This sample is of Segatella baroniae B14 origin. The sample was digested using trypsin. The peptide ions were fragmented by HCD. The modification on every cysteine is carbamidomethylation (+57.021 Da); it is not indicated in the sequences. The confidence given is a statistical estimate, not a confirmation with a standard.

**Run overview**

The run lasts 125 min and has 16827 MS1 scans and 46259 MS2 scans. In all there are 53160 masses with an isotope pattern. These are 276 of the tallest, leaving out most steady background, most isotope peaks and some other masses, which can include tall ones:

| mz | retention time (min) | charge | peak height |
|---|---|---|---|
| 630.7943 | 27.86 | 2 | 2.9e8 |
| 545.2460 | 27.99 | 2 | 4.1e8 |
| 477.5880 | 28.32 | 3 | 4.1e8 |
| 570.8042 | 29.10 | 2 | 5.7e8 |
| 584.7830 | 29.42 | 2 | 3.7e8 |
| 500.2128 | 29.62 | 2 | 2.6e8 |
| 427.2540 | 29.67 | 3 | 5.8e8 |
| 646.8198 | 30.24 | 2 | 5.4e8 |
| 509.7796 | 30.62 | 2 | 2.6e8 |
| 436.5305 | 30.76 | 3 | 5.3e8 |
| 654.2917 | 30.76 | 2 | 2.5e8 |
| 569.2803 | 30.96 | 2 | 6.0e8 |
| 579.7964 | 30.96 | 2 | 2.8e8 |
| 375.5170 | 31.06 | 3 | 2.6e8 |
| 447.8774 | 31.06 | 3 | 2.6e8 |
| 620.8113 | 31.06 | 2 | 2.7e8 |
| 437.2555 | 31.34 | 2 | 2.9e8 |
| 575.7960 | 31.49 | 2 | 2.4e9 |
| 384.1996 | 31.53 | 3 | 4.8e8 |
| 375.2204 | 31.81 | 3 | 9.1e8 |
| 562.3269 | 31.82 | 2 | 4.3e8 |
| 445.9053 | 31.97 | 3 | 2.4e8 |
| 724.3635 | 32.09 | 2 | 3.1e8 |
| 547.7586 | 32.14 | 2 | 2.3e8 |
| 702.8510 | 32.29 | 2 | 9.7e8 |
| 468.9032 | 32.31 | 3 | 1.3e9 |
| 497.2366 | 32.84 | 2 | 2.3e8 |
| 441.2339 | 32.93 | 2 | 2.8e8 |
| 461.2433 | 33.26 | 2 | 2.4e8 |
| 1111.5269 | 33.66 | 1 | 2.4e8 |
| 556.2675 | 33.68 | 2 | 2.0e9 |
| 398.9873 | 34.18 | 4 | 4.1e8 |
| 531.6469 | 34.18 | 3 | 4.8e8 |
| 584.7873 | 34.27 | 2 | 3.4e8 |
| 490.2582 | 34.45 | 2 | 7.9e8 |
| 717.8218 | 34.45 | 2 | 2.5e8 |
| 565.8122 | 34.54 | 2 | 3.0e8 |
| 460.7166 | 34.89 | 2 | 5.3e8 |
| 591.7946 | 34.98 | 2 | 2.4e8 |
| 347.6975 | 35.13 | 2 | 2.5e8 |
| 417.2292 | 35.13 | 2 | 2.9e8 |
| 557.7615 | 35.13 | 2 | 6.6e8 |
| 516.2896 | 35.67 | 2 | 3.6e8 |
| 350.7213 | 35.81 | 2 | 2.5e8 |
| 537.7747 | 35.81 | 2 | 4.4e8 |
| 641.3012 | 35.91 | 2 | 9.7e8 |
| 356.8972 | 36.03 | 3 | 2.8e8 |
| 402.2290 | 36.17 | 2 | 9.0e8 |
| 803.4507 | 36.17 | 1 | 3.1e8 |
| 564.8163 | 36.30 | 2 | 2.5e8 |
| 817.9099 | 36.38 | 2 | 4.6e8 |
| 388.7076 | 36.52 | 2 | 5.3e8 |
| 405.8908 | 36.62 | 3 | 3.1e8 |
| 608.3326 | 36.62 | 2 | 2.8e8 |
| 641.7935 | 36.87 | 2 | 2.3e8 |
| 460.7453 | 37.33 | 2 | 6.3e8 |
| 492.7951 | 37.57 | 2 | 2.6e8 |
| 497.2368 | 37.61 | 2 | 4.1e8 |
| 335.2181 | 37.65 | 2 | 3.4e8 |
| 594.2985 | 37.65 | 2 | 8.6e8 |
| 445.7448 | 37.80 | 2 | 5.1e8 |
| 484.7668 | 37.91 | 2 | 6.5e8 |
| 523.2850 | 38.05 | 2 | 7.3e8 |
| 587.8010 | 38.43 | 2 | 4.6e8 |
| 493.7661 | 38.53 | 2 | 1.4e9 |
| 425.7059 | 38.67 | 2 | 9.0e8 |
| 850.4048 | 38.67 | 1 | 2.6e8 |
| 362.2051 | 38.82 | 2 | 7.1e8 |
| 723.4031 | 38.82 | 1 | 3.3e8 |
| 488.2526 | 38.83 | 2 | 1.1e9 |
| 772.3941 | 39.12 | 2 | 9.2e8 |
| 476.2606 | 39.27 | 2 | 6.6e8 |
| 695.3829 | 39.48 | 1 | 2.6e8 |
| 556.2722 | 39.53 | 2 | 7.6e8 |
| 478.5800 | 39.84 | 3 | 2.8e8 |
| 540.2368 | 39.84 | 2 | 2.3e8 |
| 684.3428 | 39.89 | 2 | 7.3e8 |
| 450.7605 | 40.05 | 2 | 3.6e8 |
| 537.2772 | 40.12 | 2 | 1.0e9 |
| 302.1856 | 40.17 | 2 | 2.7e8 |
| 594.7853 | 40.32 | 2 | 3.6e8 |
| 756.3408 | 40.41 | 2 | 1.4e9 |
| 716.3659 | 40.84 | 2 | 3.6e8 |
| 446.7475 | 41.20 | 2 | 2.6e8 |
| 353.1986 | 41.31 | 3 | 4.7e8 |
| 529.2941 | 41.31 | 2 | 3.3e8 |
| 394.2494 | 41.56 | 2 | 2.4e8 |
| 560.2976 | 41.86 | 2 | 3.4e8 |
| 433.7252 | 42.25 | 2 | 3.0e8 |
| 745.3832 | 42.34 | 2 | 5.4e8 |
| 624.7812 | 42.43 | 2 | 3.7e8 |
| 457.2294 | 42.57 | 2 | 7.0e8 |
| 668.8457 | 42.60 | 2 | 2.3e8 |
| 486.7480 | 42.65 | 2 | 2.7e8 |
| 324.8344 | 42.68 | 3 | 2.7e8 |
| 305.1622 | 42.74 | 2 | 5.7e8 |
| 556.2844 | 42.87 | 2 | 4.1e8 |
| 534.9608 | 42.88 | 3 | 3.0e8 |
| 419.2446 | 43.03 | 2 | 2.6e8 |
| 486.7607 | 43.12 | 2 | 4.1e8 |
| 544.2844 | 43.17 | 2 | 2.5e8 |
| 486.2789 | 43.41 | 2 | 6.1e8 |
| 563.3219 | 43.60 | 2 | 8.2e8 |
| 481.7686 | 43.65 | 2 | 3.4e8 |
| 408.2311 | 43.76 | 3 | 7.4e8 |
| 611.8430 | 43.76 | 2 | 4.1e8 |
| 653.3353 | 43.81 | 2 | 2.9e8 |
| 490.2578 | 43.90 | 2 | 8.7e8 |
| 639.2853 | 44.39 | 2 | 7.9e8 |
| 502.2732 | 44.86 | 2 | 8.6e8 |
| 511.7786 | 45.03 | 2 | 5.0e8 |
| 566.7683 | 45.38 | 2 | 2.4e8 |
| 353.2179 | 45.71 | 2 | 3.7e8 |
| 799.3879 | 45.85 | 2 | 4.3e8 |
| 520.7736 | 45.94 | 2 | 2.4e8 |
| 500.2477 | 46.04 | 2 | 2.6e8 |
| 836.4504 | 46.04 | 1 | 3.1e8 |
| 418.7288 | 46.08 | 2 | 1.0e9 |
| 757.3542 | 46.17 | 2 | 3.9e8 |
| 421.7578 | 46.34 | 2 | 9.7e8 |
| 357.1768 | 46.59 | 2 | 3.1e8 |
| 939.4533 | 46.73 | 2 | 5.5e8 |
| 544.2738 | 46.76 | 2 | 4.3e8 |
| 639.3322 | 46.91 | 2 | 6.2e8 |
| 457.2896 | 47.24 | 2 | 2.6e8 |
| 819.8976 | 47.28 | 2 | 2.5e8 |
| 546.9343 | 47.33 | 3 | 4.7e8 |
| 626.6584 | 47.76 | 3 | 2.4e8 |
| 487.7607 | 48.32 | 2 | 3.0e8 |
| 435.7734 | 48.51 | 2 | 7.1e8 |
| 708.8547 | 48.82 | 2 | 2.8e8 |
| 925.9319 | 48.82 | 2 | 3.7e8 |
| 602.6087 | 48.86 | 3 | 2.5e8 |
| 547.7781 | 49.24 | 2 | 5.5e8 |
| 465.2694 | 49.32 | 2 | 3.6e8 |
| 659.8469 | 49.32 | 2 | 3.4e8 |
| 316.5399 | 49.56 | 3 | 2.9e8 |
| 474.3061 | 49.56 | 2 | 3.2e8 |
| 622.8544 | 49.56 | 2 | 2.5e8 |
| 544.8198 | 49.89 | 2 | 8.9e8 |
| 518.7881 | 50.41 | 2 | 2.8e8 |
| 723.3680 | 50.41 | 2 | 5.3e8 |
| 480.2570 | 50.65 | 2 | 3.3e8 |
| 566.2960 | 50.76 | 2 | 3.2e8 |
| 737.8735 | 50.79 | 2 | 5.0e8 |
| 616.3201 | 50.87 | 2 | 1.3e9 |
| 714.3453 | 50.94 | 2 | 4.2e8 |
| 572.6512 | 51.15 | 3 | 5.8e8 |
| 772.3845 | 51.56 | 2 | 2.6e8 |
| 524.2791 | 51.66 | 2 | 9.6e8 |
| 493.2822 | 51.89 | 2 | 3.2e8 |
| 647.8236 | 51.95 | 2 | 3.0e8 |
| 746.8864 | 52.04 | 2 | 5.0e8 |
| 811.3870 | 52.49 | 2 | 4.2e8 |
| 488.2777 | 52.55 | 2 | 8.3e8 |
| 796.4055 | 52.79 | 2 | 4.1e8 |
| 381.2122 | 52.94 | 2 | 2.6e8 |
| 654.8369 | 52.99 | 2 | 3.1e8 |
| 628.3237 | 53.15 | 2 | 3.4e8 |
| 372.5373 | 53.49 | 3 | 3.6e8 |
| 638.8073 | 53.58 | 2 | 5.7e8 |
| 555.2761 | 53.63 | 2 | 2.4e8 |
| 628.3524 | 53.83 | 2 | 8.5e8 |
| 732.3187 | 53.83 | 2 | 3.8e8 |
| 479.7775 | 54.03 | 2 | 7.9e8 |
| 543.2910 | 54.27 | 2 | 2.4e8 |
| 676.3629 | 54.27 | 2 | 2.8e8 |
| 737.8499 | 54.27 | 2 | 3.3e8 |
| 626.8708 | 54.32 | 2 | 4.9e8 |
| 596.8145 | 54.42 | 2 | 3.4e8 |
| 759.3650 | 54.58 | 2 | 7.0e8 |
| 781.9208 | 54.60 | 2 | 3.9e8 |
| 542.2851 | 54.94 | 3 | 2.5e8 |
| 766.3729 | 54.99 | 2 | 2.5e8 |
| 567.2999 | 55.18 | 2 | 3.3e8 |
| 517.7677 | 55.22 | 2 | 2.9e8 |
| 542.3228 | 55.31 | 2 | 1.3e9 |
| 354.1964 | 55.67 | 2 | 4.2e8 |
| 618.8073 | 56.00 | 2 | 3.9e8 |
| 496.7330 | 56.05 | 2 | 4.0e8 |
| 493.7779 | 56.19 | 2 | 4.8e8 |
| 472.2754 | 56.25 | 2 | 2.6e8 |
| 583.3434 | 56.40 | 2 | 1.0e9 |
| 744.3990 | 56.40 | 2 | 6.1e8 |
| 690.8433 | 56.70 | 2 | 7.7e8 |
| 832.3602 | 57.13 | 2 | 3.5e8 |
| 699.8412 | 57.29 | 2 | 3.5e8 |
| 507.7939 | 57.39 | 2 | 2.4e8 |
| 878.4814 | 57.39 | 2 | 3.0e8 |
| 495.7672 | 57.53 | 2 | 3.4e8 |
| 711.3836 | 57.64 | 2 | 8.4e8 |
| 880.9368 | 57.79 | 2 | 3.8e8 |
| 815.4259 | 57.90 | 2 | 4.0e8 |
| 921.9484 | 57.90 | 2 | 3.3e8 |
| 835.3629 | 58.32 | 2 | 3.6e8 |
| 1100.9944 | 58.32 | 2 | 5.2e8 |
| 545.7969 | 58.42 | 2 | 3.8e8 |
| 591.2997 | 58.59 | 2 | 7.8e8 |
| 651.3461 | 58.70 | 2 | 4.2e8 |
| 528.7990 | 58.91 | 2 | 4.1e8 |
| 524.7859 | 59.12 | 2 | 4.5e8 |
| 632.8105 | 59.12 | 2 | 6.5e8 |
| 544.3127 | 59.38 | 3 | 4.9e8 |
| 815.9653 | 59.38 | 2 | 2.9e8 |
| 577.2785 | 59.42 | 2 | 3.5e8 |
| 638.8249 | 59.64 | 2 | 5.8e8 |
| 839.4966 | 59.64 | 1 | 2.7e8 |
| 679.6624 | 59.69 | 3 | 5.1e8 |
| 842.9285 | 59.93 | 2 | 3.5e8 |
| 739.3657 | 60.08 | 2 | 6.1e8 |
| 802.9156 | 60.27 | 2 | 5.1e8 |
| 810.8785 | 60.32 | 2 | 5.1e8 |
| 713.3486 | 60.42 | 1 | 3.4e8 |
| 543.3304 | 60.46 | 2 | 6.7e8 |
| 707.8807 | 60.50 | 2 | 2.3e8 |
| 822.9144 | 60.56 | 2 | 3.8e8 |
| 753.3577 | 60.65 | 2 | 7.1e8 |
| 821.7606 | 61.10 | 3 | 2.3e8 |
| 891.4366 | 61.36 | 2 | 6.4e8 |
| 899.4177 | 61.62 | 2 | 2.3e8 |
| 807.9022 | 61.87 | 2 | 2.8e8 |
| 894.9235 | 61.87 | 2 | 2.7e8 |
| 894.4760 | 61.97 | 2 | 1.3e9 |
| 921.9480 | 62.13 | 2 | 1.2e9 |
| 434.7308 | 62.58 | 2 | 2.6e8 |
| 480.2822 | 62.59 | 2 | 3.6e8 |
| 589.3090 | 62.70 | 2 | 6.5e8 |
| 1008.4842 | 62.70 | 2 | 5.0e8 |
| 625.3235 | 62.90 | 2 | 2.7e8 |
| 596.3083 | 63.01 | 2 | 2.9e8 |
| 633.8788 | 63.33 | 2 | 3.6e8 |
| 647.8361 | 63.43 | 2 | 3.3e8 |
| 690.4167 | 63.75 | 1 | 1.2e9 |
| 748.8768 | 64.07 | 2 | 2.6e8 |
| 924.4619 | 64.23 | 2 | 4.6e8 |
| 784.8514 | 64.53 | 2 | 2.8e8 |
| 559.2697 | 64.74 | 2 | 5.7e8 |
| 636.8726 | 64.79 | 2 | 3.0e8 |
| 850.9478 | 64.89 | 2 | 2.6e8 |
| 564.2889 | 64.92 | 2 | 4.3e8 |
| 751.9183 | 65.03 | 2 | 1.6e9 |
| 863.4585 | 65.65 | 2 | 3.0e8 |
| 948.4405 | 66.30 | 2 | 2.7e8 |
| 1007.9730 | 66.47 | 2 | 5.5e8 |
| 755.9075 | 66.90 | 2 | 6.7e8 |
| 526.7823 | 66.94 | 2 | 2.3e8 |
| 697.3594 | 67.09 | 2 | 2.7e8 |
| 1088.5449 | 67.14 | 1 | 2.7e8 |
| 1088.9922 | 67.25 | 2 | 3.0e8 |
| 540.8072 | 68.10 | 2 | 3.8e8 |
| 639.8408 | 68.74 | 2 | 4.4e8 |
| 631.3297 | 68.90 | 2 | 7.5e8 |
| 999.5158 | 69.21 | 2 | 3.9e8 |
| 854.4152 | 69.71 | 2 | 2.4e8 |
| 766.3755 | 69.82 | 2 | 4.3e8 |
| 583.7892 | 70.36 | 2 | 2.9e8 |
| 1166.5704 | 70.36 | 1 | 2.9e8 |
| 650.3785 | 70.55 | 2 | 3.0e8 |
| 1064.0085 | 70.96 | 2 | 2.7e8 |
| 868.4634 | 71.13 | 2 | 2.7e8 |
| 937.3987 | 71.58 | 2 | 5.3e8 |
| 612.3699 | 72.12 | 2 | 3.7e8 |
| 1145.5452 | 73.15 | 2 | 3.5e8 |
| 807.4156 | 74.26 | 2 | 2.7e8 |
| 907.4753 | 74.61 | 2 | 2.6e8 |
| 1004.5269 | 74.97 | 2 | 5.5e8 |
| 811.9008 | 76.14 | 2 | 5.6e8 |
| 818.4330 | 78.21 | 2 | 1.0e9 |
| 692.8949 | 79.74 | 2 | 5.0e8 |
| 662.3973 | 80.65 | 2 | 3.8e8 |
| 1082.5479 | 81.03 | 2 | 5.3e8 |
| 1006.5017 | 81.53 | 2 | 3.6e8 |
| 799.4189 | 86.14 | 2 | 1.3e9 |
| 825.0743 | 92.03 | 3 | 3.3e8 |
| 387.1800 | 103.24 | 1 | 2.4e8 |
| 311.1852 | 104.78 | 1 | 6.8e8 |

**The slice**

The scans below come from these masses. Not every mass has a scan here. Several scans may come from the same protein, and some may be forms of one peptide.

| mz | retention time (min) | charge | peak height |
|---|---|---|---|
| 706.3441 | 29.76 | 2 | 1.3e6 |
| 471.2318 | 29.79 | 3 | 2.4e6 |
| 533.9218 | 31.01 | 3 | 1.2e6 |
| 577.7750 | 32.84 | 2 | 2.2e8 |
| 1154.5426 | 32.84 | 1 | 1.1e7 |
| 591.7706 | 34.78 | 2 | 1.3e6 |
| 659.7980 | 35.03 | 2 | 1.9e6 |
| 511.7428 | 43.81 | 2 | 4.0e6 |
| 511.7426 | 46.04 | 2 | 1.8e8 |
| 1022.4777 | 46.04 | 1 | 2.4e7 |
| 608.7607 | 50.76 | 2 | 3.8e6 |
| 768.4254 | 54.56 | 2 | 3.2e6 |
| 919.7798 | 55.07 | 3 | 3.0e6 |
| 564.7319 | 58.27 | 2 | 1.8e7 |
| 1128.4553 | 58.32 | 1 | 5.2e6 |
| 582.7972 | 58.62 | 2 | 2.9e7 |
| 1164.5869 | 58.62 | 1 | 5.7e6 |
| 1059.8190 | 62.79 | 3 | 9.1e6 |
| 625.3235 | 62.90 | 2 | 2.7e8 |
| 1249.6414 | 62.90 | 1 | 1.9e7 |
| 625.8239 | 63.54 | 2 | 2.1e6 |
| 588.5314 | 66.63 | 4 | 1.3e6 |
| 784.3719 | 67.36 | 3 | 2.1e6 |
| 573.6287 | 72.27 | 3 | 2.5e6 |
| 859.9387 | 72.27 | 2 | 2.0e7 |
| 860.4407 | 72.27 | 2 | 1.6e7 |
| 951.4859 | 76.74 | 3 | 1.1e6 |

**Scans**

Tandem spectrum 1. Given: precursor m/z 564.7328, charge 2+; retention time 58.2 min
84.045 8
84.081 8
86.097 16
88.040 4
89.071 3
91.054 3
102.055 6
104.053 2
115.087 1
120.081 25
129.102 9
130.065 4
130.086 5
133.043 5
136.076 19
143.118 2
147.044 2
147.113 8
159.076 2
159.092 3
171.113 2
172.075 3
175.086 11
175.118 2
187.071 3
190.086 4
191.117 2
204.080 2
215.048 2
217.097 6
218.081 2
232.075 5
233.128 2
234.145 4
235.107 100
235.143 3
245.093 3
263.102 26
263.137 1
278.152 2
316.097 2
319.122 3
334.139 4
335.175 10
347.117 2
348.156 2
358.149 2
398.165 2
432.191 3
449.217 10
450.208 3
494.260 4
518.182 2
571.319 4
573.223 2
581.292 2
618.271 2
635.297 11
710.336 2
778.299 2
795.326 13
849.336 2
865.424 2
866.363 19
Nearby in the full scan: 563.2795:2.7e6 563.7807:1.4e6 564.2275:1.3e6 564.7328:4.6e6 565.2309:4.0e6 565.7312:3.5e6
Best hit: DFACWNGMK
Estimated probability: 0.99
Source protein: Fructan beta-(2,6)-fructosidase (sacC, D8DUL1, Segatella baroniae)
Identified fragments: imm K-NH3 84.08, a1 88.04, imm M 104.05, imm F 120.08, y1-H2O 129.10, y1-NH3 130.09, imm C(cam) 133.04, y1 147.11, imm W 159.09, int AC-CO 204.08, int AC 232.08, a2 235.11, b2-H2O 245.09, b2 263.10, y2 278.15, int CW-CO 319.12, b3 334.14, y3 335.18, int CW 347.12, int WNG 358.15, y6^2 398.17, y4-NH3 432.19, y4 449.22, int CWNG 518.18, y5-NH3 618.27, y5 635.30, y6-NH3 778.30, y6 795.33, y7-NH3 849.34, y7 866.36

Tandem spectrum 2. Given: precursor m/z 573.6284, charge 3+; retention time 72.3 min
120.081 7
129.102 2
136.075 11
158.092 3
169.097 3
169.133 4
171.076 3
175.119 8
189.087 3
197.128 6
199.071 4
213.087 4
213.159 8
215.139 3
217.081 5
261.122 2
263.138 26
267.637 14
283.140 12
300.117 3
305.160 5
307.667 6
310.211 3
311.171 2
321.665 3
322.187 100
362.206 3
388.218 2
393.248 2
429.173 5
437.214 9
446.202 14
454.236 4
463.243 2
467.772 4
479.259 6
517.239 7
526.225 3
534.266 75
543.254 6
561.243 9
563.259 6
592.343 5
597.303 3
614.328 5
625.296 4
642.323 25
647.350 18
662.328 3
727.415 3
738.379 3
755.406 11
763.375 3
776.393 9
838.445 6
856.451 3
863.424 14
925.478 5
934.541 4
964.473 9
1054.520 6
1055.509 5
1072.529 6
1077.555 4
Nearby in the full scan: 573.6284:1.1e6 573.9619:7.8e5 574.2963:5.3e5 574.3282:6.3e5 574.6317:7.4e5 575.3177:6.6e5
Best hit: YPANPVLTSEIPDFR
Estimated probability: 0.98
Source protein: Fructan beta-(2,6)-fructosidase (sacC, D8DUL1, Segatella baroniae)
Identified fragments: imm F 120.08, imm Y 136.08, y1-NH3 158.09, int PA 169.10, int PV-CO 169.13, int TS-H2O 171.08, y1 175.12, int TS 189.09, int PV 197.13, int SE-H2O 199.07, int PD 213.09, int VL 213.16, int LT 215.14, int SE 217.08, b2 261.12, y4^2 267.64, int PAN 283.14, y2-NH3 305.16, int PVL 310.21, int NPV 311.17, y2 322.19, b4-NH3 429.17, y3 437.21, b4 446.20, y12^3 463.24, int PANPV 479.26, y4-NH3 517.24, b5-NH3 526.23, y4 534.27, b5 543.25, int PANPVL 592.34, a6 614.33, b6-NH3 625.30, b6 642.32, y5 647.35, a7 727.42, b7-NH3 738.38, b7 755.41, y6 776.39, b8-H2O 838.45, b8 856.45, y7 863.42, b9-H2O 925.48, y8 964.47, b10-H2O 1054.52, b10-NH3 1055.51, b10 1072.53, y9 1077.56

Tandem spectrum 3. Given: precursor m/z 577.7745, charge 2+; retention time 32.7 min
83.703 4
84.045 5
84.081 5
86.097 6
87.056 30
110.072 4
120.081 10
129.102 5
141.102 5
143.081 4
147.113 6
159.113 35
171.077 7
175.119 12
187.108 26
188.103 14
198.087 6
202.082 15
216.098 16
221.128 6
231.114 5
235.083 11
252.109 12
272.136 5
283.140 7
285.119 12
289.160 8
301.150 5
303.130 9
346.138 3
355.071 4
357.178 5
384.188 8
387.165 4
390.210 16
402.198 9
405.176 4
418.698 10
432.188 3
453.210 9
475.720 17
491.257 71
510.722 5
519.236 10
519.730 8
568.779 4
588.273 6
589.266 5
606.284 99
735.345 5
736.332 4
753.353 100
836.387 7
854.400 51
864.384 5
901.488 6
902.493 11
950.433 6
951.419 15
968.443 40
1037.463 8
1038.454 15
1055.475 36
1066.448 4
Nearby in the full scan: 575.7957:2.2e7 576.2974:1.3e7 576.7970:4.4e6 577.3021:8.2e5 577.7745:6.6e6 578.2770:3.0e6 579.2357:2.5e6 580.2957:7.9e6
Best hit: VSNTFDTTNR
Estimated probability: 0.99
Source protein: Fructan beta-(2,6)-fructosidase (sacC, D8DUL1, Segatella baroniae)
Identified fragments: imm N 87.06, imm F 120.08, a2 159.11, y1 175.12, b2 187.11, int NT-CO 188.10, int NT-H2O 198.09, int SN 202.08, int NT 216.10, y2-NH3 272.14, b3-H2O 283.14, int SNT-H2O 285.12, y2 289.16, b3 301.15, int SNT 303.13, b4-H2O 384.19, y3 390.21, b4 402.20, y7-H2O^2 418.70, y8-H2O^2 475.72, y4 491.26, y9-H2O^2 519.24, y9-NH3^2 519.73, y5-H2O 588.27, y5 606.28, y6-H2O 735.35, y6-NH3 736.33, y6 753.35, y7-H2O 836.39, y7 854.40, y8-H2O 950.43, y8-NH3 951.42, y8 968.44, y9-H2O 1037.46, y9-NH3 1038.45, y9 1055.48

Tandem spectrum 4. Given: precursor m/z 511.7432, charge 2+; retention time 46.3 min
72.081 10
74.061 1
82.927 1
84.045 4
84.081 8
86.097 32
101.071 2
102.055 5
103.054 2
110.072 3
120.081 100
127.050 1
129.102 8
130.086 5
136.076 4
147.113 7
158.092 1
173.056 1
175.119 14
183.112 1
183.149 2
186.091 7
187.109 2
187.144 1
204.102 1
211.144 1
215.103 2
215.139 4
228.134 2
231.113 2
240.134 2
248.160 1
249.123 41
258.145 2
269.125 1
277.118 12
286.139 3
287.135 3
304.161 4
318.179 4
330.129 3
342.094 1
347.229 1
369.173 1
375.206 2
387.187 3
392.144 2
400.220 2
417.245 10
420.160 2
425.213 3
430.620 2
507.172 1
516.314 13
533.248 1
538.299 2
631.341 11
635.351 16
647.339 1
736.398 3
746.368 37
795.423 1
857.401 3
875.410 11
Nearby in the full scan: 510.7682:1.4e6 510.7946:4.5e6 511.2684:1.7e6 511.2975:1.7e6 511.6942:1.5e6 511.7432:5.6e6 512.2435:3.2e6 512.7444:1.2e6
Best hit: FEDDVIER
Estimated probability: 0.99
Source protein: Fructan beta-(2,6)-fructosidase (sacC, D8DUL1, Segatella baroniae)
Identified fragments: imm V 72.08, imm E-H2O 84.05, imm L/I 86.10, imm E 102.06, imm F 120.08, y1-NH3 158.09, y1 175.12, int DV-CO 187.11, int DV 215.10, a2 249.12, b2 277.12, y2-NH3 287.14, y2 304.16, int DDV 330.13, b3 392.14, y3-NH3 400.22, y3 417.25, b4 507.17, y4 516.31, y5 631.34, y6 746.37, y7-H2O 857.40, y7 875.41
Probably mixed in: GDITPIYSR/2 at m/z 511.27, with b2 173.06, b3 286.14, b4 387.19, y3 425.21, y4 538.30, y5 635.35, y6 736.40

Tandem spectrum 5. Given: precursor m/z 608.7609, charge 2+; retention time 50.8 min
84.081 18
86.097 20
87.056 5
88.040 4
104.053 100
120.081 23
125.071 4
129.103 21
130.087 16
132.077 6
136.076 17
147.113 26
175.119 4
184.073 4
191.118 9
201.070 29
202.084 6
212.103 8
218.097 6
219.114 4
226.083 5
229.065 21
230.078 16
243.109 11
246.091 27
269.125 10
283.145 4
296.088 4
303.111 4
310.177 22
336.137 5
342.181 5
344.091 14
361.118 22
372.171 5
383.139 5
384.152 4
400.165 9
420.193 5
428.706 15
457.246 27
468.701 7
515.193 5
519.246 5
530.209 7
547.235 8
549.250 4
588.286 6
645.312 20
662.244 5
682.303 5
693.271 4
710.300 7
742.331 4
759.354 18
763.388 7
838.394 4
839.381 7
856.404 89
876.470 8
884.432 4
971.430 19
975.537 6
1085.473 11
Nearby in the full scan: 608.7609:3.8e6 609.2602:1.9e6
Best hit: MNDPNGMFYK
Estimated probability: 0.99
Source protein: Fructan beta-(2,6)-fructosidase (sacC, D8DUL1, Segatella baroniae)
Identified fragments: imm K-NH3 84.08, imm N 87.06, imm D 88.04, imm M 104.05, imm F 120.08, y1-H2O 129.10, y1-NH3 130.09, imm Y 136.08, y1 147.11, int ND-CO 202.08, int PN 212.10, a2 218.10, b2-NH3 229.07, int ND 230.08, b2 246.09, int PNG 269.13, int NGM 303.11, y2 310.18, int GMF 336.14, b3-NH3 344.09, b3 361.12, int DPNG 384.15, int PNGM 400.17, y7-NH3^2 420.19, y7^2 428.71, y3 457.25, int PNGMF 547.24, y4 588.29, y5 645.31, int PNGMFY 710.30, y6-NH3 742.33, y6 759.35, y7-NH3 839.38, y7 856.40, y8 971.43, y9 1085.47

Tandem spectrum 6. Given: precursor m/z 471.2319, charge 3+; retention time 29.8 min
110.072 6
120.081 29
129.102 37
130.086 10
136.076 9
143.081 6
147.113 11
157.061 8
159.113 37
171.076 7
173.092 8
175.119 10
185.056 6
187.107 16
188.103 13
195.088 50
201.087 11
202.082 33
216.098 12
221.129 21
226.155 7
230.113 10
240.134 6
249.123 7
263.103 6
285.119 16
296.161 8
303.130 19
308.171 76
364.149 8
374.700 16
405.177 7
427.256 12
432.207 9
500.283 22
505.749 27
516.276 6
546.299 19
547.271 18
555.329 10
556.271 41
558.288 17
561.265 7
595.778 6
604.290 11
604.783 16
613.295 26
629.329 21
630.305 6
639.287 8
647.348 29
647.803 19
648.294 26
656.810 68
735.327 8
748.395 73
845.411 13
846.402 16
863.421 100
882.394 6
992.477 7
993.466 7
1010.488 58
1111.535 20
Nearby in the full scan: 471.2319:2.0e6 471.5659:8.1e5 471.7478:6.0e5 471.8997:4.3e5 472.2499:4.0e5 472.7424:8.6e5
Against scan 3, the neutral mass is about 257.14 Da heavier. Shared peaks include that scan's b2. Moved by the same mass: that scan's y2 to 546.30 (y4 here), y3 to 647.35 (y5 here), y4 to 748.40 (y6 here), y5 to 863.42 (y7 here), y6 to 1010.49 (y8 here).
Best hit: VSNTFDTTNREK
Estimated probability: 0.99
Source protein: Fructan beta-(2,6)-fructosidase (sacC, D8DUL1, Segatella baroniae)
Identified fragments: imm F 120.08, y1-H2O 129.10, y1-NH3 130.09, y1 147.11, a2 159.11, b2 187.11, int NT-CO 188.10, int SN 202.08, int NT 216.10, int TF-CO 221.13, int TF 249.12, int FD 263.10, int SNT-H2O 285.12, int SNT 303.13, int TFD 364.15, y6^2 374.70, y8^2 505.75, y4 546.30, y9-H2O^2 547.27, y9^2 556.27, y10-H2O^2 604.29, y10-NH3^2 604.78, y10^2 613.30, y5 647.35, y11-H2O^2 647.80, y11-NH3^2 648.29, y11^2 656.81, y6 748.40, y7-H2O 845.41, y7-NH3 846.40, y7 863.42, y8-H2O 992.48, y8-NH3 993.47, y8 1010.49, y9 1111.54

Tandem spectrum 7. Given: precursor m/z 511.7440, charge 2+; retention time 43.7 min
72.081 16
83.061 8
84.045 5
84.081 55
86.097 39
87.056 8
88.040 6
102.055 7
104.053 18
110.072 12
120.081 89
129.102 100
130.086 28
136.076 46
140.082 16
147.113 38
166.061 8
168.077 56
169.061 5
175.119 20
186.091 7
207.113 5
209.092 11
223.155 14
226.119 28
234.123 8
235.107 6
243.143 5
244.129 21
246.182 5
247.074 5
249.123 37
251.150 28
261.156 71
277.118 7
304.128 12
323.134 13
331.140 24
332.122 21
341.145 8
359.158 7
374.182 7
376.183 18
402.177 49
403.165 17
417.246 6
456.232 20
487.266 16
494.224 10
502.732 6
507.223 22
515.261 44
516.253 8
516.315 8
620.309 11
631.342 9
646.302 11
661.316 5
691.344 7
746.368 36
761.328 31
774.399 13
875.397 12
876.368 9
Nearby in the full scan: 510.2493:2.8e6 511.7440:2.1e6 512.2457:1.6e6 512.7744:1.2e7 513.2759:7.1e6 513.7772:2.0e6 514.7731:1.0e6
Same precursor as scan 4, but 3 min earlier. Recurring here: that scan's b2, y1, y3, y4, y5 and y6.
Best hit: FEDDVIER
Estimated probability: 0.99
Source protein: Fructan beta-(2,6)-fructosidase (sacC, D8DUL1, Segatella baroniae)
Identified fragments: imm V 72.08, imm E-H2O 84.05, imm L/I 86.10, imm D 88.04, imm E 102.06, imm F 120.08, y1 175.12, a2 249.12, b2 277.12, y3 417.25, y4 516.32, y5 631.34, y6 746.37

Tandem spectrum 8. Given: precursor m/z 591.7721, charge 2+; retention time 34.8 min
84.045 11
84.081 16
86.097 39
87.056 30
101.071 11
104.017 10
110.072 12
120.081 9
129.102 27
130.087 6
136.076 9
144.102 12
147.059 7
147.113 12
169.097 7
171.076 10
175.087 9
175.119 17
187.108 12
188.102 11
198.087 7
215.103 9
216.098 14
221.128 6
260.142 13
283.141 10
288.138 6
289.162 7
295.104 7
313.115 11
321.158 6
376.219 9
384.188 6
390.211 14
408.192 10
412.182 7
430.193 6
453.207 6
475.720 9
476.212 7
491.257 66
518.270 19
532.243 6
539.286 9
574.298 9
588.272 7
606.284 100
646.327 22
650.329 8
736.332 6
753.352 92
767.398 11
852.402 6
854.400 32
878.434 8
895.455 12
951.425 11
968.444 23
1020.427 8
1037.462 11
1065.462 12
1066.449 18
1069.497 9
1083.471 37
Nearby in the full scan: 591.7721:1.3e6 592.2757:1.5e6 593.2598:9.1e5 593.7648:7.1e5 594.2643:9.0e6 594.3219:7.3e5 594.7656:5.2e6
Against scan 3, the neutral mass is about 28.00 Da heavier. Shared peaks include scan 3's y1, y2, y3, y4, y5, y6, y7 and y8. Moved by the same mass: scan 3's b2 to 215.10, b4 to 430.19, y9 to 1083.47.
Best hit: VS[Formyl]NTFDTTNR
Estimated probability: 0.85
Source protein: Fructan beta-(2,6)-fructosidase (sacC, D8DUL1, Segatella baroniae)
Identified fragments: imm N 87.06, imm F 120.08, y1 175.12, a2 187.11, int NT-CO 188.10, int NT-H2O 198.09, b2 215.10, int NT 216.10, y2 289.16, y3 390.21, b4-H2O 412.18, b4 430.19, y8-H2O^2 475.72, y8-NH3^2 476.21, y4 491.26, y5-H2O 588.27, y5 606.28, y6-NH3 736.33, y6 753.35, y7 854.40, y8-NH3 951.43, y8 968.44, y9-H2O 1065.46, y9-NH3 1066.45, y9 1083.47

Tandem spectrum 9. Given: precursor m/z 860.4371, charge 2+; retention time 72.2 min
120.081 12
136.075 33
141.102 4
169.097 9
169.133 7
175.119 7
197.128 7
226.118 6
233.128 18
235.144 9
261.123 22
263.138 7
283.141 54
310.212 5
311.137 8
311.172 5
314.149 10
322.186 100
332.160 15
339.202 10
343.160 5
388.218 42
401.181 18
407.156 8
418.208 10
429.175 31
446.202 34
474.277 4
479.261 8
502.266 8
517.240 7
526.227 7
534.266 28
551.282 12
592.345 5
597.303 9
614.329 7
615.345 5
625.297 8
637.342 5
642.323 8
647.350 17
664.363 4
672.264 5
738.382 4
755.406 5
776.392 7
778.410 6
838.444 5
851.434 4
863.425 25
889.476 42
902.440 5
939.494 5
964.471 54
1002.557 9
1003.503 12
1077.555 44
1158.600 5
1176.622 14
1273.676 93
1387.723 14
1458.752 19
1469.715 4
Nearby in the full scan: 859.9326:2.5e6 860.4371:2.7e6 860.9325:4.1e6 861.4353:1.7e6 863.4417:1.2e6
Best hit: YPANPVLTSEIPDFR via the M+1 peak
Estimated probability: 0.99
Source protein: Fructan beta-(2,6)-fructosidase (sacC, D8DUL1, Segatella baroniae)
Identified fragments: imm F 120.08, imm Y 136.08, int PA-CO 141.10, int PA 169.10, int PV-CO 169.13, y1 175.12, int PV 197.13, a2 233.13, b2 261.12, int PAN 283.14, int PVL 310.21, int NPV 311.17, b3-H2O 314.15, y2 322.19, b3 332.16, a4 418.21, b4-NH3 429.18, b4 446.20, int PANPV 479.26, y4-NH3 517.24, b5-NH3 526.23, y4 534.27, int PANPVL 592.35, a6 614.33, b6-NH3 625.30, y11^2 637.34, b6 642.32, y5 647.35, b7-NH3 738.38, b7 755.41, y6 776.39, y14^2 778.41, b8-H2O 838.44, precursor-NH3^2 851.43, y7 863.43, y8 964.47, y9 1077.56, y10 1176.62, y11 1273.68, y12 1387.72, y13 1458.75

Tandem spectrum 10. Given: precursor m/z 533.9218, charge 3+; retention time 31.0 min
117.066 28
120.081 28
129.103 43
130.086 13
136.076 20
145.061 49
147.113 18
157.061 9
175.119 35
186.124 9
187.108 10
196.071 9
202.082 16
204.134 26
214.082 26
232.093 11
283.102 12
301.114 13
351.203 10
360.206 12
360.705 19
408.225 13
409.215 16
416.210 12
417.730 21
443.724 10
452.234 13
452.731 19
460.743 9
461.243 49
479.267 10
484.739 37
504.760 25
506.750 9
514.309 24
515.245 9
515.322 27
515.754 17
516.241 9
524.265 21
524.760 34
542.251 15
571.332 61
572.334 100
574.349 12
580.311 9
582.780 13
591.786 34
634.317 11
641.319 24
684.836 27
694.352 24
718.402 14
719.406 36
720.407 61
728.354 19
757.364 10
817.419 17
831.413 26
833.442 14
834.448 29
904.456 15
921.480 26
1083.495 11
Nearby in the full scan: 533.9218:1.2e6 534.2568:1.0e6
Best hit: SGSSVVDHHNTAGFGK
Estimated probability: 0.99
Source protein: Fructan beta-(2,6)-fructosidase (sacC, D8DUL1, Segatella baroniae)
Identified fragments: a2 117.07, imm F 120.08, y1-H2O 129.10, y1-NH3 130.09, b2 145.06, y1 147.11, y2-H2O 186.12, y2-NH3 187.11, y2 204.13, b3-H2O 214.08, b3 232.09, b4-H2O 301.11, y3 351.20, y4 408.23, y8^2 416.21, y5 479.27, y9^2 484.74, y10^2 542.25, y6 580.31, y11-H2O^2 582.78, y11^2 591.79, y12^2 641.32, y13^2 684.84, y7 694.35, y14^2 728.35, y8 831.41, y10 1083.50

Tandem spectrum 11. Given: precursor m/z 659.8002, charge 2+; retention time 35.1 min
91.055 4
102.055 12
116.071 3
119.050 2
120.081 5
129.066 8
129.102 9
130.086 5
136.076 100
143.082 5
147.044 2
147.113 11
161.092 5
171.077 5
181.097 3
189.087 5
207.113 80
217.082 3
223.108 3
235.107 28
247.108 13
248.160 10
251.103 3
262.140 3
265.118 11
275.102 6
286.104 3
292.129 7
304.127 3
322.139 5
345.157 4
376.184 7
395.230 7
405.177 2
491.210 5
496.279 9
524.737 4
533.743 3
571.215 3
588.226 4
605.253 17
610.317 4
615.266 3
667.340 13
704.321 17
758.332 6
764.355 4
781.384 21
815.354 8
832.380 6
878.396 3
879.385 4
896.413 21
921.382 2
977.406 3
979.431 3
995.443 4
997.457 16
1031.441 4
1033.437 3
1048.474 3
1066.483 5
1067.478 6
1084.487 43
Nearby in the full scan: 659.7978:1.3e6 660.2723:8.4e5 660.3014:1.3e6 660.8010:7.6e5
Best hit: AYSTDNGNTFTK
Estimated probability: 0.99
Source protein: Fructan beta-(2,6)-fructosidase (sacC, D8DUL1, Segatella baroniae)
Identified fragments: imm F 120.08, y1-H2O 129.10, y1-NH3 130.09, imm Y 136.08, y1 147.11, int ST-CO 161.09, int ST-H2O 171.08, int ST 189.09, a2 207.11, int TD 217.08, int YS-CO 223.11, b2 235.11, y2 248.16, int YS 251.10, b3-H2O 304.13, b3 322.14, y3 395.23, b4-H2O 405.18, y4 496.28, y10-H2O^2 533.74, y5 610.32, y6 667.34, y7-NH3 764.36, y7 781.38, y8-H2O 878.40, y8-NH3 879.39, y8 896.41, y9 997.46, y10-H2O 1066.48, y10-H2O+i 1067.48, y10 1084.49

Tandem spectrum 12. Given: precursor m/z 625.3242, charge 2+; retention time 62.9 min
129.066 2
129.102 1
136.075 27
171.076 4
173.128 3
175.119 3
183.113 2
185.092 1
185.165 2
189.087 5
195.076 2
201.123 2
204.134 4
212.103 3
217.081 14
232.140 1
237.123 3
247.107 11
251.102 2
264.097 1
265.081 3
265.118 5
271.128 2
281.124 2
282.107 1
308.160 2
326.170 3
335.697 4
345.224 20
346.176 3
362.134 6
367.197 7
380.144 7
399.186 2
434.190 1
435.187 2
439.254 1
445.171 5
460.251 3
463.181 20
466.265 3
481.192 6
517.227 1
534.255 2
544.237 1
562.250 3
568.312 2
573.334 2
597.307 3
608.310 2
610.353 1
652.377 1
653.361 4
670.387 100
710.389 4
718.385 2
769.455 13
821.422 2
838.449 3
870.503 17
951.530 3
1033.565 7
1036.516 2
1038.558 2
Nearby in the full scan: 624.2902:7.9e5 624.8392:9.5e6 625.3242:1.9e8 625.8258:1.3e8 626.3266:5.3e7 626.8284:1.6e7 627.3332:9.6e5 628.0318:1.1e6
Best hit: TDYTVPLDLGR
Estimated probability: 0.99
Source protein: Fructan beta-(2,6)-fructosidase (sacC, D8DUL1, Segatella baroniae)
Identified fragments: imm Y 136.08, int TV-CO 173.13, y1 175.12, int TV-H2O 183.11, a2 189.09, int TV 201.12, b2 217.08, y2 232.14, int YT-CO 237.12, int YT-H2O 247.11, int YT 265.12, int PLD 326.17, y6^2 335.70, y3 345.22, b3-H2O 362.13, b3 380.14, int PLDL 439.25, y4 460.25, b4-H2O 463.18, b4 481.19, b5-H2O 562.25, y5 573.33, y6-H2O 652.38, y6-NH3 653.36, y6 670.39, y7 769.46, y8 870.50, y9 1033.57
Probably mixed in: NPSLQLMVYGK/2 at m/z 625.33, with y2 204.13, b2 212.10, y3 367.20, y4 466.27, y5 597.31, y6 710.39, y7 838.45, y8 951.53, y9 1038.56

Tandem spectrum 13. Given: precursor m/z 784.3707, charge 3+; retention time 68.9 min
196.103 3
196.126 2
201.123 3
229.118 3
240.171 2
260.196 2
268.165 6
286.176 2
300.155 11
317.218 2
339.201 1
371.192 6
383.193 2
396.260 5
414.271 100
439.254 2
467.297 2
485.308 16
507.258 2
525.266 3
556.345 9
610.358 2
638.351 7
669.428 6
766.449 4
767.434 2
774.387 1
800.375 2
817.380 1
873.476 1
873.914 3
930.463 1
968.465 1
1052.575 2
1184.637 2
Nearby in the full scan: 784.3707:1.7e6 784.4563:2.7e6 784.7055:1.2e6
Best hit: DAFGTIFSGSSVVDHHNTAGFGK
Estimated probability: 0.60
Source protein: Fructan beta-(2,6)-fructosidase (sacC, D8DUL1, Segatella baroniae), if the peptide is right
Identified fragments: y4-NH3^2 196.10, y16^2 800.38, y17^2 873.91, y18^2 930.46, y9 968.47

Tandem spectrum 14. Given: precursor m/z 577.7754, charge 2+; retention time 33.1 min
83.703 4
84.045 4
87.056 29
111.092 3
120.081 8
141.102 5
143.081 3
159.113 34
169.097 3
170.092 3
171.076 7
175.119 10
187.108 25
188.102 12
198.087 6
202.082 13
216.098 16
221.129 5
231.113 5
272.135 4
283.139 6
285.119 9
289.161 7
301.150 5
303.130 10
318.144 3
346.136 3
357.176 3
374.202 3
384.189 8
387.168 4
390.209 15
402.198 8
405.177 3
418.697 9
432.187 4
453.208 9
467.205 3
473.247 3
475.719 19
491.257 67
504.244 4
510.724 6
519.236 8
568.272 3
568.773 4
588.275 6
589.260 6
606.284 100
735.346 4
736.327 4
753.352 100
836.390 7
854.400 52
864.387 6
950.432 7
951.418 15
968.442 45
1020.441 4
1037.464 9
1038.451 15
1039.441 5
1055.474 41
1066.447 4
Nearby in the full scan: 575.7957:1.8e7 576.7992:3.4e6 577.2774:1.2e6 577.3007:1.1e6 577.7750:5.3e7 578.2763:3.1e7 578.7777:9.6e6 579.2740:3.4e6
The same precursor as scan 3 and at about the same time. Shared peaks include that scan's y2, y3, y4, y5, y6, y7, y8 and y9.
Best hit: VSNTFDTTNR
Estimated probability: 0.99
Source protein: Fructan beta-(2,6)-fructosidase (sacC, D8DUL1, Segatella baroniae)
Identified fragments: imm N 87.06, imm F 120.08, a2 159.11, b2-H2O 169.10, y1 175.12, b2 187.11, int NT-CO 188.10, int NT-H2O 198.09, int SN 202.08, int NT 216.10, y2-NH3 272.14, b3-H2O 283.14, int SNT-H2O 285.12, y2 289.16, b3 301.15, int SNT 303.13, a4 374.20, b4-H2O 384.19, y3 390.21, b4 402.20, y7-H2O^2 418.70, y4-H2O 473.25, y8-H2O^2 475.72, y4 491.26, y9-H2O^2 519.24, precursor-H2O^2 568.77, y5-H2O 588.28, y5-NH3 589.26, y5 606.28, y6-H2O 735.35, y6-NH3 736.33, y6 753.35, y7-H2O 836.39, y7 854.40, y8-H2O 950.43, y8-NH3 951.42, y8 968.44, y9-H2O 1037.46, y9-NH3 1038.45, y9 1055.47

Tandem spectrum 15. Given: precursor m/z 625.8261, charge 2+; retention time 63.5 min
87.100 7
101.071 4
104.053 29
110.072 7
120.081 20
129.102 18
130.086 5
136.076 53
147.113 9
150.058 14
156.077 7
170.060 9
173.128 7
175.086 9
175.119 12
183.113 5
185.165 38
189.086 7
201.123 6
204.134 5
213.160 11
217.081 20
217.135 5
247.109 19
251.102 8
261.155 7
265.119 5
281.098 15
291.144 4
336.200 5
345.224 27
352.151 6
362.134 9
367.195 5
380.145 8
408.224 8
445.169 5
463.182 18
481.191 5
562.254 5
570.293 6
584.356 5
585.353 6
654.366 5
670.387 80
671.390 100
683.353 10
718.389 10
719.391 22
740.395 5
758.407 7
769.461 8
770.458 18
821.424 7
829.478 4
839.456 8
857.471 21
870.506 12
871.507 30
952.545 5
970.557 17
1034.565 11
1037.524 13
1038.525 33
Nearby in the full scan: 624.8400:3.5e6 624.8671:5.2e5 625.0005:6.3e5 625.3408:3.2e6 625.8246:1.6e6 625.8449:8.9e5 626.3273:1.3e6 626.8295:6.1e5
Best hit: TDYTVPLDLGR via the M+1 peak
Estimated probability: 0.99
Source protein: Fructan beta-(2,6)-fructosidase (sacC, D8DUL1, Segatella baroniae)
Identified fragments: imm Y 136.08, y1 175.12, a2 189.09, b2 217.08, y3 345.22, a3 352.15, b3-H2O 362.13, b3 380.15, b4-H2O 463.18, b4 481.19, b5-H2O 562.25, y6 670.39, y6+i 671.39, y7 769.46, y7+i 770.46, y8 870.51, y8+i 871.51

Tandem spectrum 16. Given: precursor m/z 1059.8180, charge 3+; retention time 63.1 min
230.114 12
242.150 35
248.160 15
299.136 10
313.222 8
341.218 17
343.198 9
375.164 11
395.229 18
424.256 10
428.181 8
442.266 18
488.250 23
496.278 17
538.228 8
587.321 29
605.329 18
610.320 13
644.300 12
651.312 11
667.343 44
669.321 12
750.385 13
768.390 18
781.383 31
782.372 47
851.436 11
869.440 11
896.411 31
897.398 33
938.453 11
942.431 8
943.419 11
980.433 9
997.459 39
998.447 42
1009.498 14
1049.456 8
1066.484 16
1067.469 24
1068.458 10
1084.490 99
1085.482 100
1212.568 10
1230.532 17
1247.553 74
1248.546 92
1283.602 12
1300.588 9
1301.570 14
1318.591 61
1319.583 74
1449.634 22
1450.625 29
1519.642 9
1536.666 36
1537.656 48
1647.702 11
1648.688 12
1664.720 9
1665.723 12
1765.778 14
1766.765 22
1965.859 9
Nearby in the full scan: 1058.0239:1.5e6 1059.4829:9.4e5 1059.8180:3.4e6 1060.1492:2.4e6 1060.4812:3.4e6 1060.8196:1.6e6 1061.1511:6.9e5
Best hit: GAIVTYYTSAGQAQTQSMAYSTDNGNTFTK via the M+1 peak
Estimated probability: 0.80
Other candidates: GAIVTYYTSAGQ[Deamidated]AQTQSMAYSTDNGNTFTK [0.05]; GAIVTYYTSAGQAQ[Deamidated]TQSMAYSTDNGNTFTK [0.05]
Source protein: Fructan beta-(2,6)-fructosidase (sacC, D8DUL1, Segatella baroniae)
Identified fragments (best match): int QT 230.11, b3 242.15, y2 248.16, a4 313.22, b4 341.22, y3 395.23, b5-H2O 424.26, int TYY 428.18, b5 442.27, y4 496.28, b6-H2O 587.32, b6 605.33, y5 610.32, y6 667.34, b7-H2O 750.39, b7 768.39, y7 781.38, b8-H2O 851.44, b8 869.44, y8 896.41, b9-H2O 938.45, y9-NH3 980.43, y9 997.46, b10-H2O 1009.50, y10-H2O 1066.48, y10-NH3 1067.47, y10 1084.49, y11-NH3 1230.53, y11 1247.55, y11+i 1248.55, y12-H2O 1300.59, y12-NH3 1301.57, y12 1318.59, y13 1449.63, y14-NH3 1519.64, y14 1536.67, y15-NH3 1647.70, y15 1664.72, y15+i 1665.72, y16 1765.78

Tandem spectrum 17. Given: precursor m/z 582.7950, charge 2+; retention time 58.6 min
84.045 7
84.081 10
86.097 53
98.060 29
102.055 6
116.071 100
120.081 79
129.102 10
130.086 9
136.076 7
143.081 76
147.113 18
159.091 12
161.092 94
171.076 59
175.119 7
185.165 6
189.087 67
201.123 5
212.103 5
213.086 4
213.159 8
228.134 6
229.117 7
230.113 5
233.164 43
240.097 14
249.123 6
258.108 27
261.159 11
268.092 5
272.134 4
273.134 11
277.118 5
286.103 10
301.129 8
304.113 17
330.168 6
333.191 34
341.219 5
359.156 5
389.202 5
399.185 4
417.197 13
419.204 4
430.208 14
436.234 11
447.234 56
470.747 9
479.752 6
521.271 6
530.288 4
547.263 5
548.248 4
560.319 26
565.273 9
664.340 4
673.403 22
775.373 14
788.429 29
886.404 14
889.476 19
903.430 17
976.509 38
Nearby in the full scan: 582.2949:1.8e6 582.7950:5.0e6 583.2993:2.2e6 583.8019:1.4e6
Best hit: STSTDLINWK
Estimated probability: 0.99
Source protein: Fructan beta-(2,6)-fructosidase (sacC, D8DUL1, Segatella baroniae)
Identified fragments: imm K-NH3 84.08, imm L/I 86.10, y1-H2O 129.10, y1-NH3 130.09, y1 147.11, imm W 159.09, a2 161.09, b2-H2O 171.08, b2 189.09, int DL-CO 201.12, int IN 228.13, int DL 229.12, b3-H2O 258.11, int NW-CO 273.13, int STD-H2O 286.10, int NW 301.13, int STD 304.11, int TDL 330.17, y2 333.19, int LIN 341.22, b4-H2O 359.16, int STDL 417.20, y3-NH3 430.21, y7-H2O^2 436.23, y3 447.23, y8-H2O^2 479.75, y4 560.32, y5 673.40, y6 788.43, y7 889.48, y8 976.51

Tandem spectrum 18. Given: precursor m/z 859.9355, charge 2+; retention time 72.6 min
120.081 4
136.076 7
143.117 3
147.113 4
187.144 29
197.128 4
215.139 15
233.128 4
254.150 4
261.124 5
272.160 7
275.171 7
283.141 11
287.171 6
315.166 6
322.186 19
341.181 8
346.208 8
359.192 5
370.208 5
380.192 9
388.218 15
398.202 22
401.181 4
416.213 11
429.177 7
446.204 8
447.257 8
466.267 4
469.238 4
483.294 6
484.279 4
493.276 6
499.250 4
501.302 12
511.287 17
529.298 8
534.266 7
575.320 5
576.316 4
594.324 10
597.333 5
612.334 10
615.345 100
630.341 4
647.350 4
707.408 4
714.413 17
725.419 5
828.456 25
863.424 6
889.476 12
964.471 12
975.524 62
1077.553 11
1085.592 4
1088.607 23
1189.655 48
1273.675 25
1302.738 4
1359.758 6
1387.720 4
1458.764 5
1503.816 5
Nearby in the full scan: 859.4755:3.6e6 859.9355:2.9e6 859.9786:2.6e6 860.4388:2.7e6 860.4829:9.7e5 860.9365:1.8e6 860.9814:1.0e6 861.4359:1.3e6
The same neutral mass as scan 2, in a different charge state and at about the same time. The peaks in common include scan 2's b2, b4, y2, y4, y5, y7, y8 and y9.
Best hit: YPANPVLTSEIPDFR
Estimated probability: 0.90
Source protein: Fructan beta-(2,6)-fructosidase (sacC, D8DUL1, Segatella baroniae)
Identified fragments: imm F 120.08, imm Y 136.08, a2 233.13, b2 261.12, y2 322.19, b4-NH3 429.18, b4 446.20, y4 534.27, y5 647.35, y7 863.42, y8 964.47, y9 1077.55, y11 1273.68, y12 1387.72, y13 1458.76
Probably mixed in: TLGSGITIFNVPATAGAK/2 at m/z 859.47, with y1 147.11, b2 215.14, b3 272.16, y3 275.17, y4 346.21, b4 359.19, b5 416.21, y5 447.26, b6 529.30, y7 615.35, b7 630.34, y8 714.41, y9 828.46, y10 975.52, y11 1088.61, y12 1189.66, y13 1302.74, y14 1359.76, y16 1503.82

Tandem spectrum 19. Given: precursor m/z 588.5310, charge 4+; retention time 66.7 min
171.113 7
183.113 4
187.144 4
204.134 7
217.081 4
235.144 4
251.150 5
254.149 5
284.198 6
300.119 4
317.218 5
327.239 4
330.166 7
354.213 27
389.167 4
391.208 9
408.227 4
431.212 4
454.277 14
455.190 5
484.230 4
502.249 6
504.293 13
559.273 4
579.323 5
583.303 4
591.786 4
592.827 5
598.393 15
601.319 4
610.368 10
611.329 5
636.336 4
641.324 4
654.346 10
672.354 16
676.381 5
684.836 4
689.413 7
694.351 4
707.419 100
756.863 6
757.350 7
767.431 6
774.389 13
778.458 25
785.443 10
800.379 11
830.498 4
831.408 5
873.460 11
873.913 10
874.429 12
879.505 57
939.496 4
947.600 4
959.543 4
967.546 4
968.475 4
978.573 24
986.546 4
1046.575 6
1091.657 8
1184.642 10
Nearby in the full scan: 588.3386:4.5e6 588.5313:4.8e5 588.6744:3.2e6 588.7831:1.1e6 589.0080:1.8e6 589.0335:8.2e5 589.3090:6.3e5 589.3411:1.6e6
Compared with scan 10, the neutral mass is about 751.35 Da heavier. Recurring here: that scan's y2, y4, y7, y8, y11^2, y12^2 and y13^2.
Best hit: DAFGTIFSGSSVVDHHNTAGFGK
Estimated probability: 0.90
Source protein: Fructan beta-(2,6)-fructosidase (sacC, D8DUL1, Segatella baroniae)
Identified fragments: y2 204.13, y4 408.23, y11^2 591.79, y12^2 641.32, y13^2 684.84, y7 694.35, y15^2 756.86, y16^2 800.38, y8 831.41, y17^2 873.91, y9 968.48
Probably mixed in: LGIATSELVTAPGVHLGK/3 at m/z 588.34, with b2 171.11, b3 284.20, y3 317.22, y4 454.28, y6 610.37, b7 672.35, y7 707.42, y8 778.46, b8 785.44, y9 879.51, y10 978.57, y11 1091.66

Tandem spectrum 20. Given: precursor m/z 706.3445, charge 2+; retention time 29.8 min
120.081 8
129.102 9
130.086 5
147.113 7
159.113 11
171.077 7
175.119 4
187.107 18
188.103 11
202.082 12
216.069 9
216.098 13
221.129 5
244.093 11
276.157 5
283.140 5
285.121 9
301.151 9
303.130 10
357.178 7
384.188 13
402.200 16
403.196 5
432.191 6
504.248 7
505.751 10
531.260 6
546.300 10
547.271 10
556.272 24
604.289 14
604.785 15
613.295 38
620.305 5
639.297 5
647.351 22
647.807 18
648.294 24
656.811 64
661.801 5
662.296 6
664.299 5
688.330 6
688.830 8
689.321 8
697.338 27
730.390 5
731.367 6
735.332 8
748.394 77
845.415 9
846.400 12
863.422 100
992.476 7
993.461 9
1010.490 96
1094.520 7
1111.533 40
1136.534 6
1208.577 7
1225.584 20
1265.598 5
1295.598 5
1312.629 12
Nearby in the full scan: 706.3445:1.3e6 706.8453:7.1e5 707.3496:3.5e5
The same neutral mass as scan 6, in a different charge state and at about the same time. Shared peaks include scan 6's y6, y7, y8, y8^2, y9, y9^2, y10^2 and y11^2.
Best hit: VSNTFDTTNREK
Estimated probability: 0.99
Source protein: Fructan beta-(2,6)-fructosidase (sacC, D8DUL1, Segatella baroniae)
Identified fragments: imm F 120.08, y1-H2O 129.10, y1-NH3 130.09, y1 147.11, a2 159.11, b2 187.11, int NT-CO 188.10, int SN 202.08, int NT 216.10, y2 276.16, b3-H2O 283.14, int SNT-H2O 285.12, b3 301.15, int SNT 303.13, b4-H2O 384.19, b4 402.20, y8^2 505.75, b5-H2O 531.26, y4 546.30, y9-H2O^2 547.27, y9^2 556.27, y10-H2O^2 604.29, y10-NH3^2 604.79, y10^2 613.30, y5 647.35, y11-H2O^2 647.81, y11-NH3^2 648.29, y11^2 656.81, b6 664.30, precursor-H2O^2 697.34, y6-H2O 730.39, y6-NH3 731.37, y6 748.39, y7-H2O 845.42, y7-NH3 846.40, y7 863.42, y8-H2O 992.48, y8-NH3 993.46, y8 1010.49, y9-NH3 1094.52, y9 1111.53, b10 1136.53, y10 1225.58, y11-NH3 1295.60, y11 1312.63

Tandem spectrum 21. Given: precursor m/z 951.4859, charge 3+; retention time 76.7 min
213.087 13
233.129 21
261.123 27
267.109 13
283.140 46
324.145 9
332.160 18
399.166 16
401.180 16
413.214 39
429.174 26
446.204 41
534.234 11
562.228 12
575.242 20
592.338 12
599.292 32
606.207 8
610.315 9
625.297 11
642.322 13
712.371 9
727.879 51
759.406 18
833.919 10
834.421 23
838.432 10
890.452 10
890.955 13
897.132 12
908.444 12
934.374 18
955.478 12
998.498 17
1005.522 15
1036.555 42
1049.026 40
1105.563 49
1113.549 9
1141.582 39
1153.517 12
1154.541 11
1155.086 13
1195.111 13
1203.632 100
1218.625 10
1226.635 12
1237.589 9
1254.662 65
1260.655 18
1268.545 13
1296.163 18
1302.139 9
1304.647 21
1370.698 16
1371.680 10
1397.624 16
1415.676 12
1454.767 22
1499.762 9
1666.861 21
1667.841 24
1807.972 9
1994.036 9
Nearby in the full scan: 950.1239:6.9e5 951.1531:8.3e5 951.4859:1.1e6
Best hit: YPANPVLTSEIPDFRDPNIIWHEK via the M+1 peak
Estimated probability: 0.99
Source protein: Fructan beta-(2,6)-fructosidase (sacC, D8DUL1, Segatella baroniae)
Identified fragments: int PD 213.09, a2 233.13, b2 261.12, int HE 267.11, int PAN 283.14, int WH 324.15, b3 332.16, y3 413.21, b4-NH3 429.17, b4 446.20, y4 599.29, b6-NH3 625.30, b6 642.32, y5 712.37, y11^2 727.88, y13^2 833.92, y13^2+i 834.42, b8-H2O 838.43, y14^2 890.45, y14^2+i 890.96, b16^2 908.44, y16^2 998.50, y8 1036.56, y17^2 1049.03, y18^2 1105.56, y19^2 1155.09, y20-NH3^2 1195.11, y20^2 1203.63, y21^2 1260.66, y22^2 1296.16, y11 1454.77, y13 1666.86

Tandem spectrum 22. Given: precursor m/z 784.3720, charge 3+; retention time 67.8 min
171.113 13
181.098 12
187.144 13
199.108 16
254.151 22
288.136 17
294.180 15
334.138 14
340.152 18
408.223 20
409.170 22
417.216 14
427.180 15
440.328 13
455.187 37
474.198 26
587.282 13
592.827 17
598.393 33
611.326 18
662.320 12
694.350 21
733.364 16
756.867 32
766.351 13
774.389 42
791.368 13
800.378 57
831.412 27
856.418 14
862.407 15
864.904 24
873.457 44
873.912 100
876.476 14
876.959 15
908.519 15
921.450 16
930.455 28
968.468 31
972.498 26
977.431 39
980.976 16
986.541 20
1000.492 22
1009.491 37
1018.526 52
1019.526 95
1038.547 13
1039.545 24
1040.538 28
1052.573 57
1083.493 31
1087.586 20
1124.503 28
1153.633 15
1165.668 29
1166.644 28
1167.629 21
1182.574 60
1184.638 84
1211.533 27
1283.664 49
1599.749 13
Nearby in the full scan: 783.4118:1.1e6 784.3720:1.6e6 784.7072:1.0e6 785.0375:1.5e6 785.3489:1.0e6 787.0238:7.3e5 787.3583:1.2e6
Same neutral mass as scan 19, at another charge. The peaks in common include scan 19's y4, y7, y8, y9, y15^2, y16^2 and y17^2.
Best hit: DAFGTIFSGSSVVDHHNTAGFGK
Estimated probability: 0.99
Source protein: Fructan beta-(2,6)-fructosidase (sacC, D8DUL1, Segatella baroniae)
Identified fragments: b3 334.14, y4 408.22, b5-H2O 474.20, b6-H2O 587.28, y7 694.35, y15^2 756.87, y16-H2O^2 791.37, y16^2 800.38, y8 831.41, y17-H2O^2 864.90, y17^2 873.91, y18-H2O^2 921.45, y18^2 930.46, y9 968.47, y19^2 980.98, y20-H2O^2 1000.49, y20^2 1009.49, y10 1083.49, y11 1182.57, y16 1599.75

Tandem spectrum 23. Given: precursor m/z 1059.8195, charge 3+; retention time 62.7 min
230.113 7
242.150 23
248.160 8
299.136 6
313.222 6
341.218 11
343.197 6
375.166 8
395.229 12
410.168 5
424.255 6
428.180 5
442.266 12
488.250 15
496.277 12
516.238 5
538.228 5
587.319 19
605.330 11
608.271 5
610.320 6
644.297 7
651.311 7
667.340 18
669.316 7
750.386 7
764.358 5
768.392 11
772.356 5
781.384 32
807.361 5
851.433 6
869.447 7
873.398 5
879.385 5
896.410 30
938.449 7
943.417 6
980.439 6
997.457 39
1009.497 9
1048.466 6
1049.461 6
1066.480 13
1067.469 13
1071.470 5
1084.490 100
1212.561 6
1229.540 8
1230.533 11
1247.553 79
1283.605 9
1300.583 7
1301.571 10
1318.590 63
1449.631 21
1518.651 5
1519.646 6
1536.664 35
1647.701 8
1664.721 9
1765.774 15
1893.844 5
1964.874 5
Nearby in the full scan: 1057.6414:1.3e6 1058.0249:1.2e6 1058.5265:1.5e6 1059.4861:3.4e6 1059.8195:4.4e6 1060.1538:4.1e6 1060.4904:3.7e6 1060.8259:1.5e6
Best hit: GAIVTYYTSAGQAQTQSMAYSTDNGNTFTK via the M+1 peak
Estimated probability: 0.98
Source protein: Fructan beta-(2,6)-fructosidase (sacC, D8DUL1, Segatella baroniae)
Identified fragments: int QT 230.11, b3 242.15, y2 248.16, a4 313.22, b4 341.22, y3 395.23, int TYY-H2O 410.17, b5-H2O 424.26, int TYY 428.18, b5 442.27, y4 496.28, b6-H2O 587.32, b6 605.33, y5 610.32, y6 667.34, b7-H2O 750.39, y7-NH3 764.36, b7 768.39, y7 781.38, b8-H2O 851.43, b8 869.45, y8-NH3 879.39, y8 896.41, y9-NH3 980.44, y9 997.46, b10-H2O 1009.50, y10-H2O 1066.48, y10-NH3 1067.47, y10 1084.49, y11-H2O 1229.54, y11-NH3 1230.53, y11 1247.55, y12-H2O 1300.58, y12-NH3 1301.57, y12 1318.59, y13 1449.63, y14-H2O 1518.65, y14-NH3 1519.65, y14 1536.66, y15-NH3 1647.70, y15 1664.72, y16 1765.77, y18 1964.87

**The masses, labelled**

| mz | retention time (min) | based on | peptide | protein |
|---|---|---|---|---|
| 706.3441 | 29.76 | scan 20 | VSNTFDTTNREK | sacC |
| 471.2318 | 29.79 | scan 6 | VSNTFDTTNREK | sacC |
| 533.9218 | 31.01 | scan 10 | SGSSVVDHHNTAGFGK | sacC |
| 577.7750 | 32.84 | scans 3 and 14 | VSNTFDTTNR | sacC |
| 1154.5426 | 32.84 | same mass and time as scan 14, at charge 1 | VSNTFDTTNR | sacC |
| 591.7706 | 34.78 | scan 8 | VS[Formyl]NTFDTTNR | sacC |
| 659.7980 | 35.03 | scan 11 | AYSTDNGNTFTK | sacC |
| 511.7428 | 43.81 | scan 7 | FEDDVIER | sacC |
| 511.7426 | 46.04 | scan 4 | FEDDVIER | sacC |
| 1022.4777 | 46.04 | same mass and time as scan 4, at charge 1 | FEDDVIER | sacC |
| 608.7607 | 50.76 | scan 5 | MNDPNGMFYK | sacC |
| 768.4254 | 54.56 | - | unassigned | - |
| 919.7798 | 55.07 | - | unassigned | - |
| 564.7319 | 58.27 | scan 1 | DFACWNGMK | sacC |
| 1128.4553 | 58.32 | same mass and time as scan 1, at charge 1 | DFACWNGMK | sacC |
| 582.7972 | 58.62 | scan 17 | STSTDLINWK | sacC |
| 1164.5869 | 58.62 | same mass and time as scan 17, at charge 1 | STSTDLINWK | sacC |
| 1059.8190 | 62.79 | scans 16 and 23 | GAIVTYYTSAGQAQTQSMAYSTDNGNTFTK via the M+1 peak | sacC |
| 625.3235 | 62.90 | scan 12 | TDYTVPLDLGR | sacC |
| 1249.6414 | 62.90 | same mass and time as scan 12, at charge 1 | TDYTVPLDLGR | sacC |
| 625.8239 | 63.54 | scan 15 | TDYTVPLDLGR via the M+1 peak | sacC |
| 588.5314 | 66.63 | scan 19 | DAFGTIFSGSSVVDHHNTAGFGK | sacC |
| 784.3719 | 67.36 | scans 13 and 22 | DAFGTIFSGSSVVDHHNTAGFGK | sacC |
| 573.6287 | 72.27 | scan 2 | YPANPVLTSEIPDFR | sacC |
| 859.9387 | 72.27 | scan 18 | YPANPVLTSEIPDFR | sacC |
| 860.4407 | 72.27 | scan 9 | YPANPVLTSEIPDFR via the M+1 peak | sacC |
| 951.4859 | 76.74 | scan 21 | YPANPVLTSEIPDFRDPNIIWHEK via the M+1 peak | sacC |

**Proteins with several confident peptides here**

- Scans 1, 2, 3, 4, 5, 6, 7, 8, 9, 10, 11, 12, 14, 15, 16, 17, 18, 19, 20, 21, 22 and 23: 13 peptides of Fructan beta-(2,6)-fructosidase (sacC, D8DUL1, Segatella baroniae). These scans cover residues 78-88, 126-146, 160-169 and 194-288 of its 578 residues. Scan 13 may belong here too.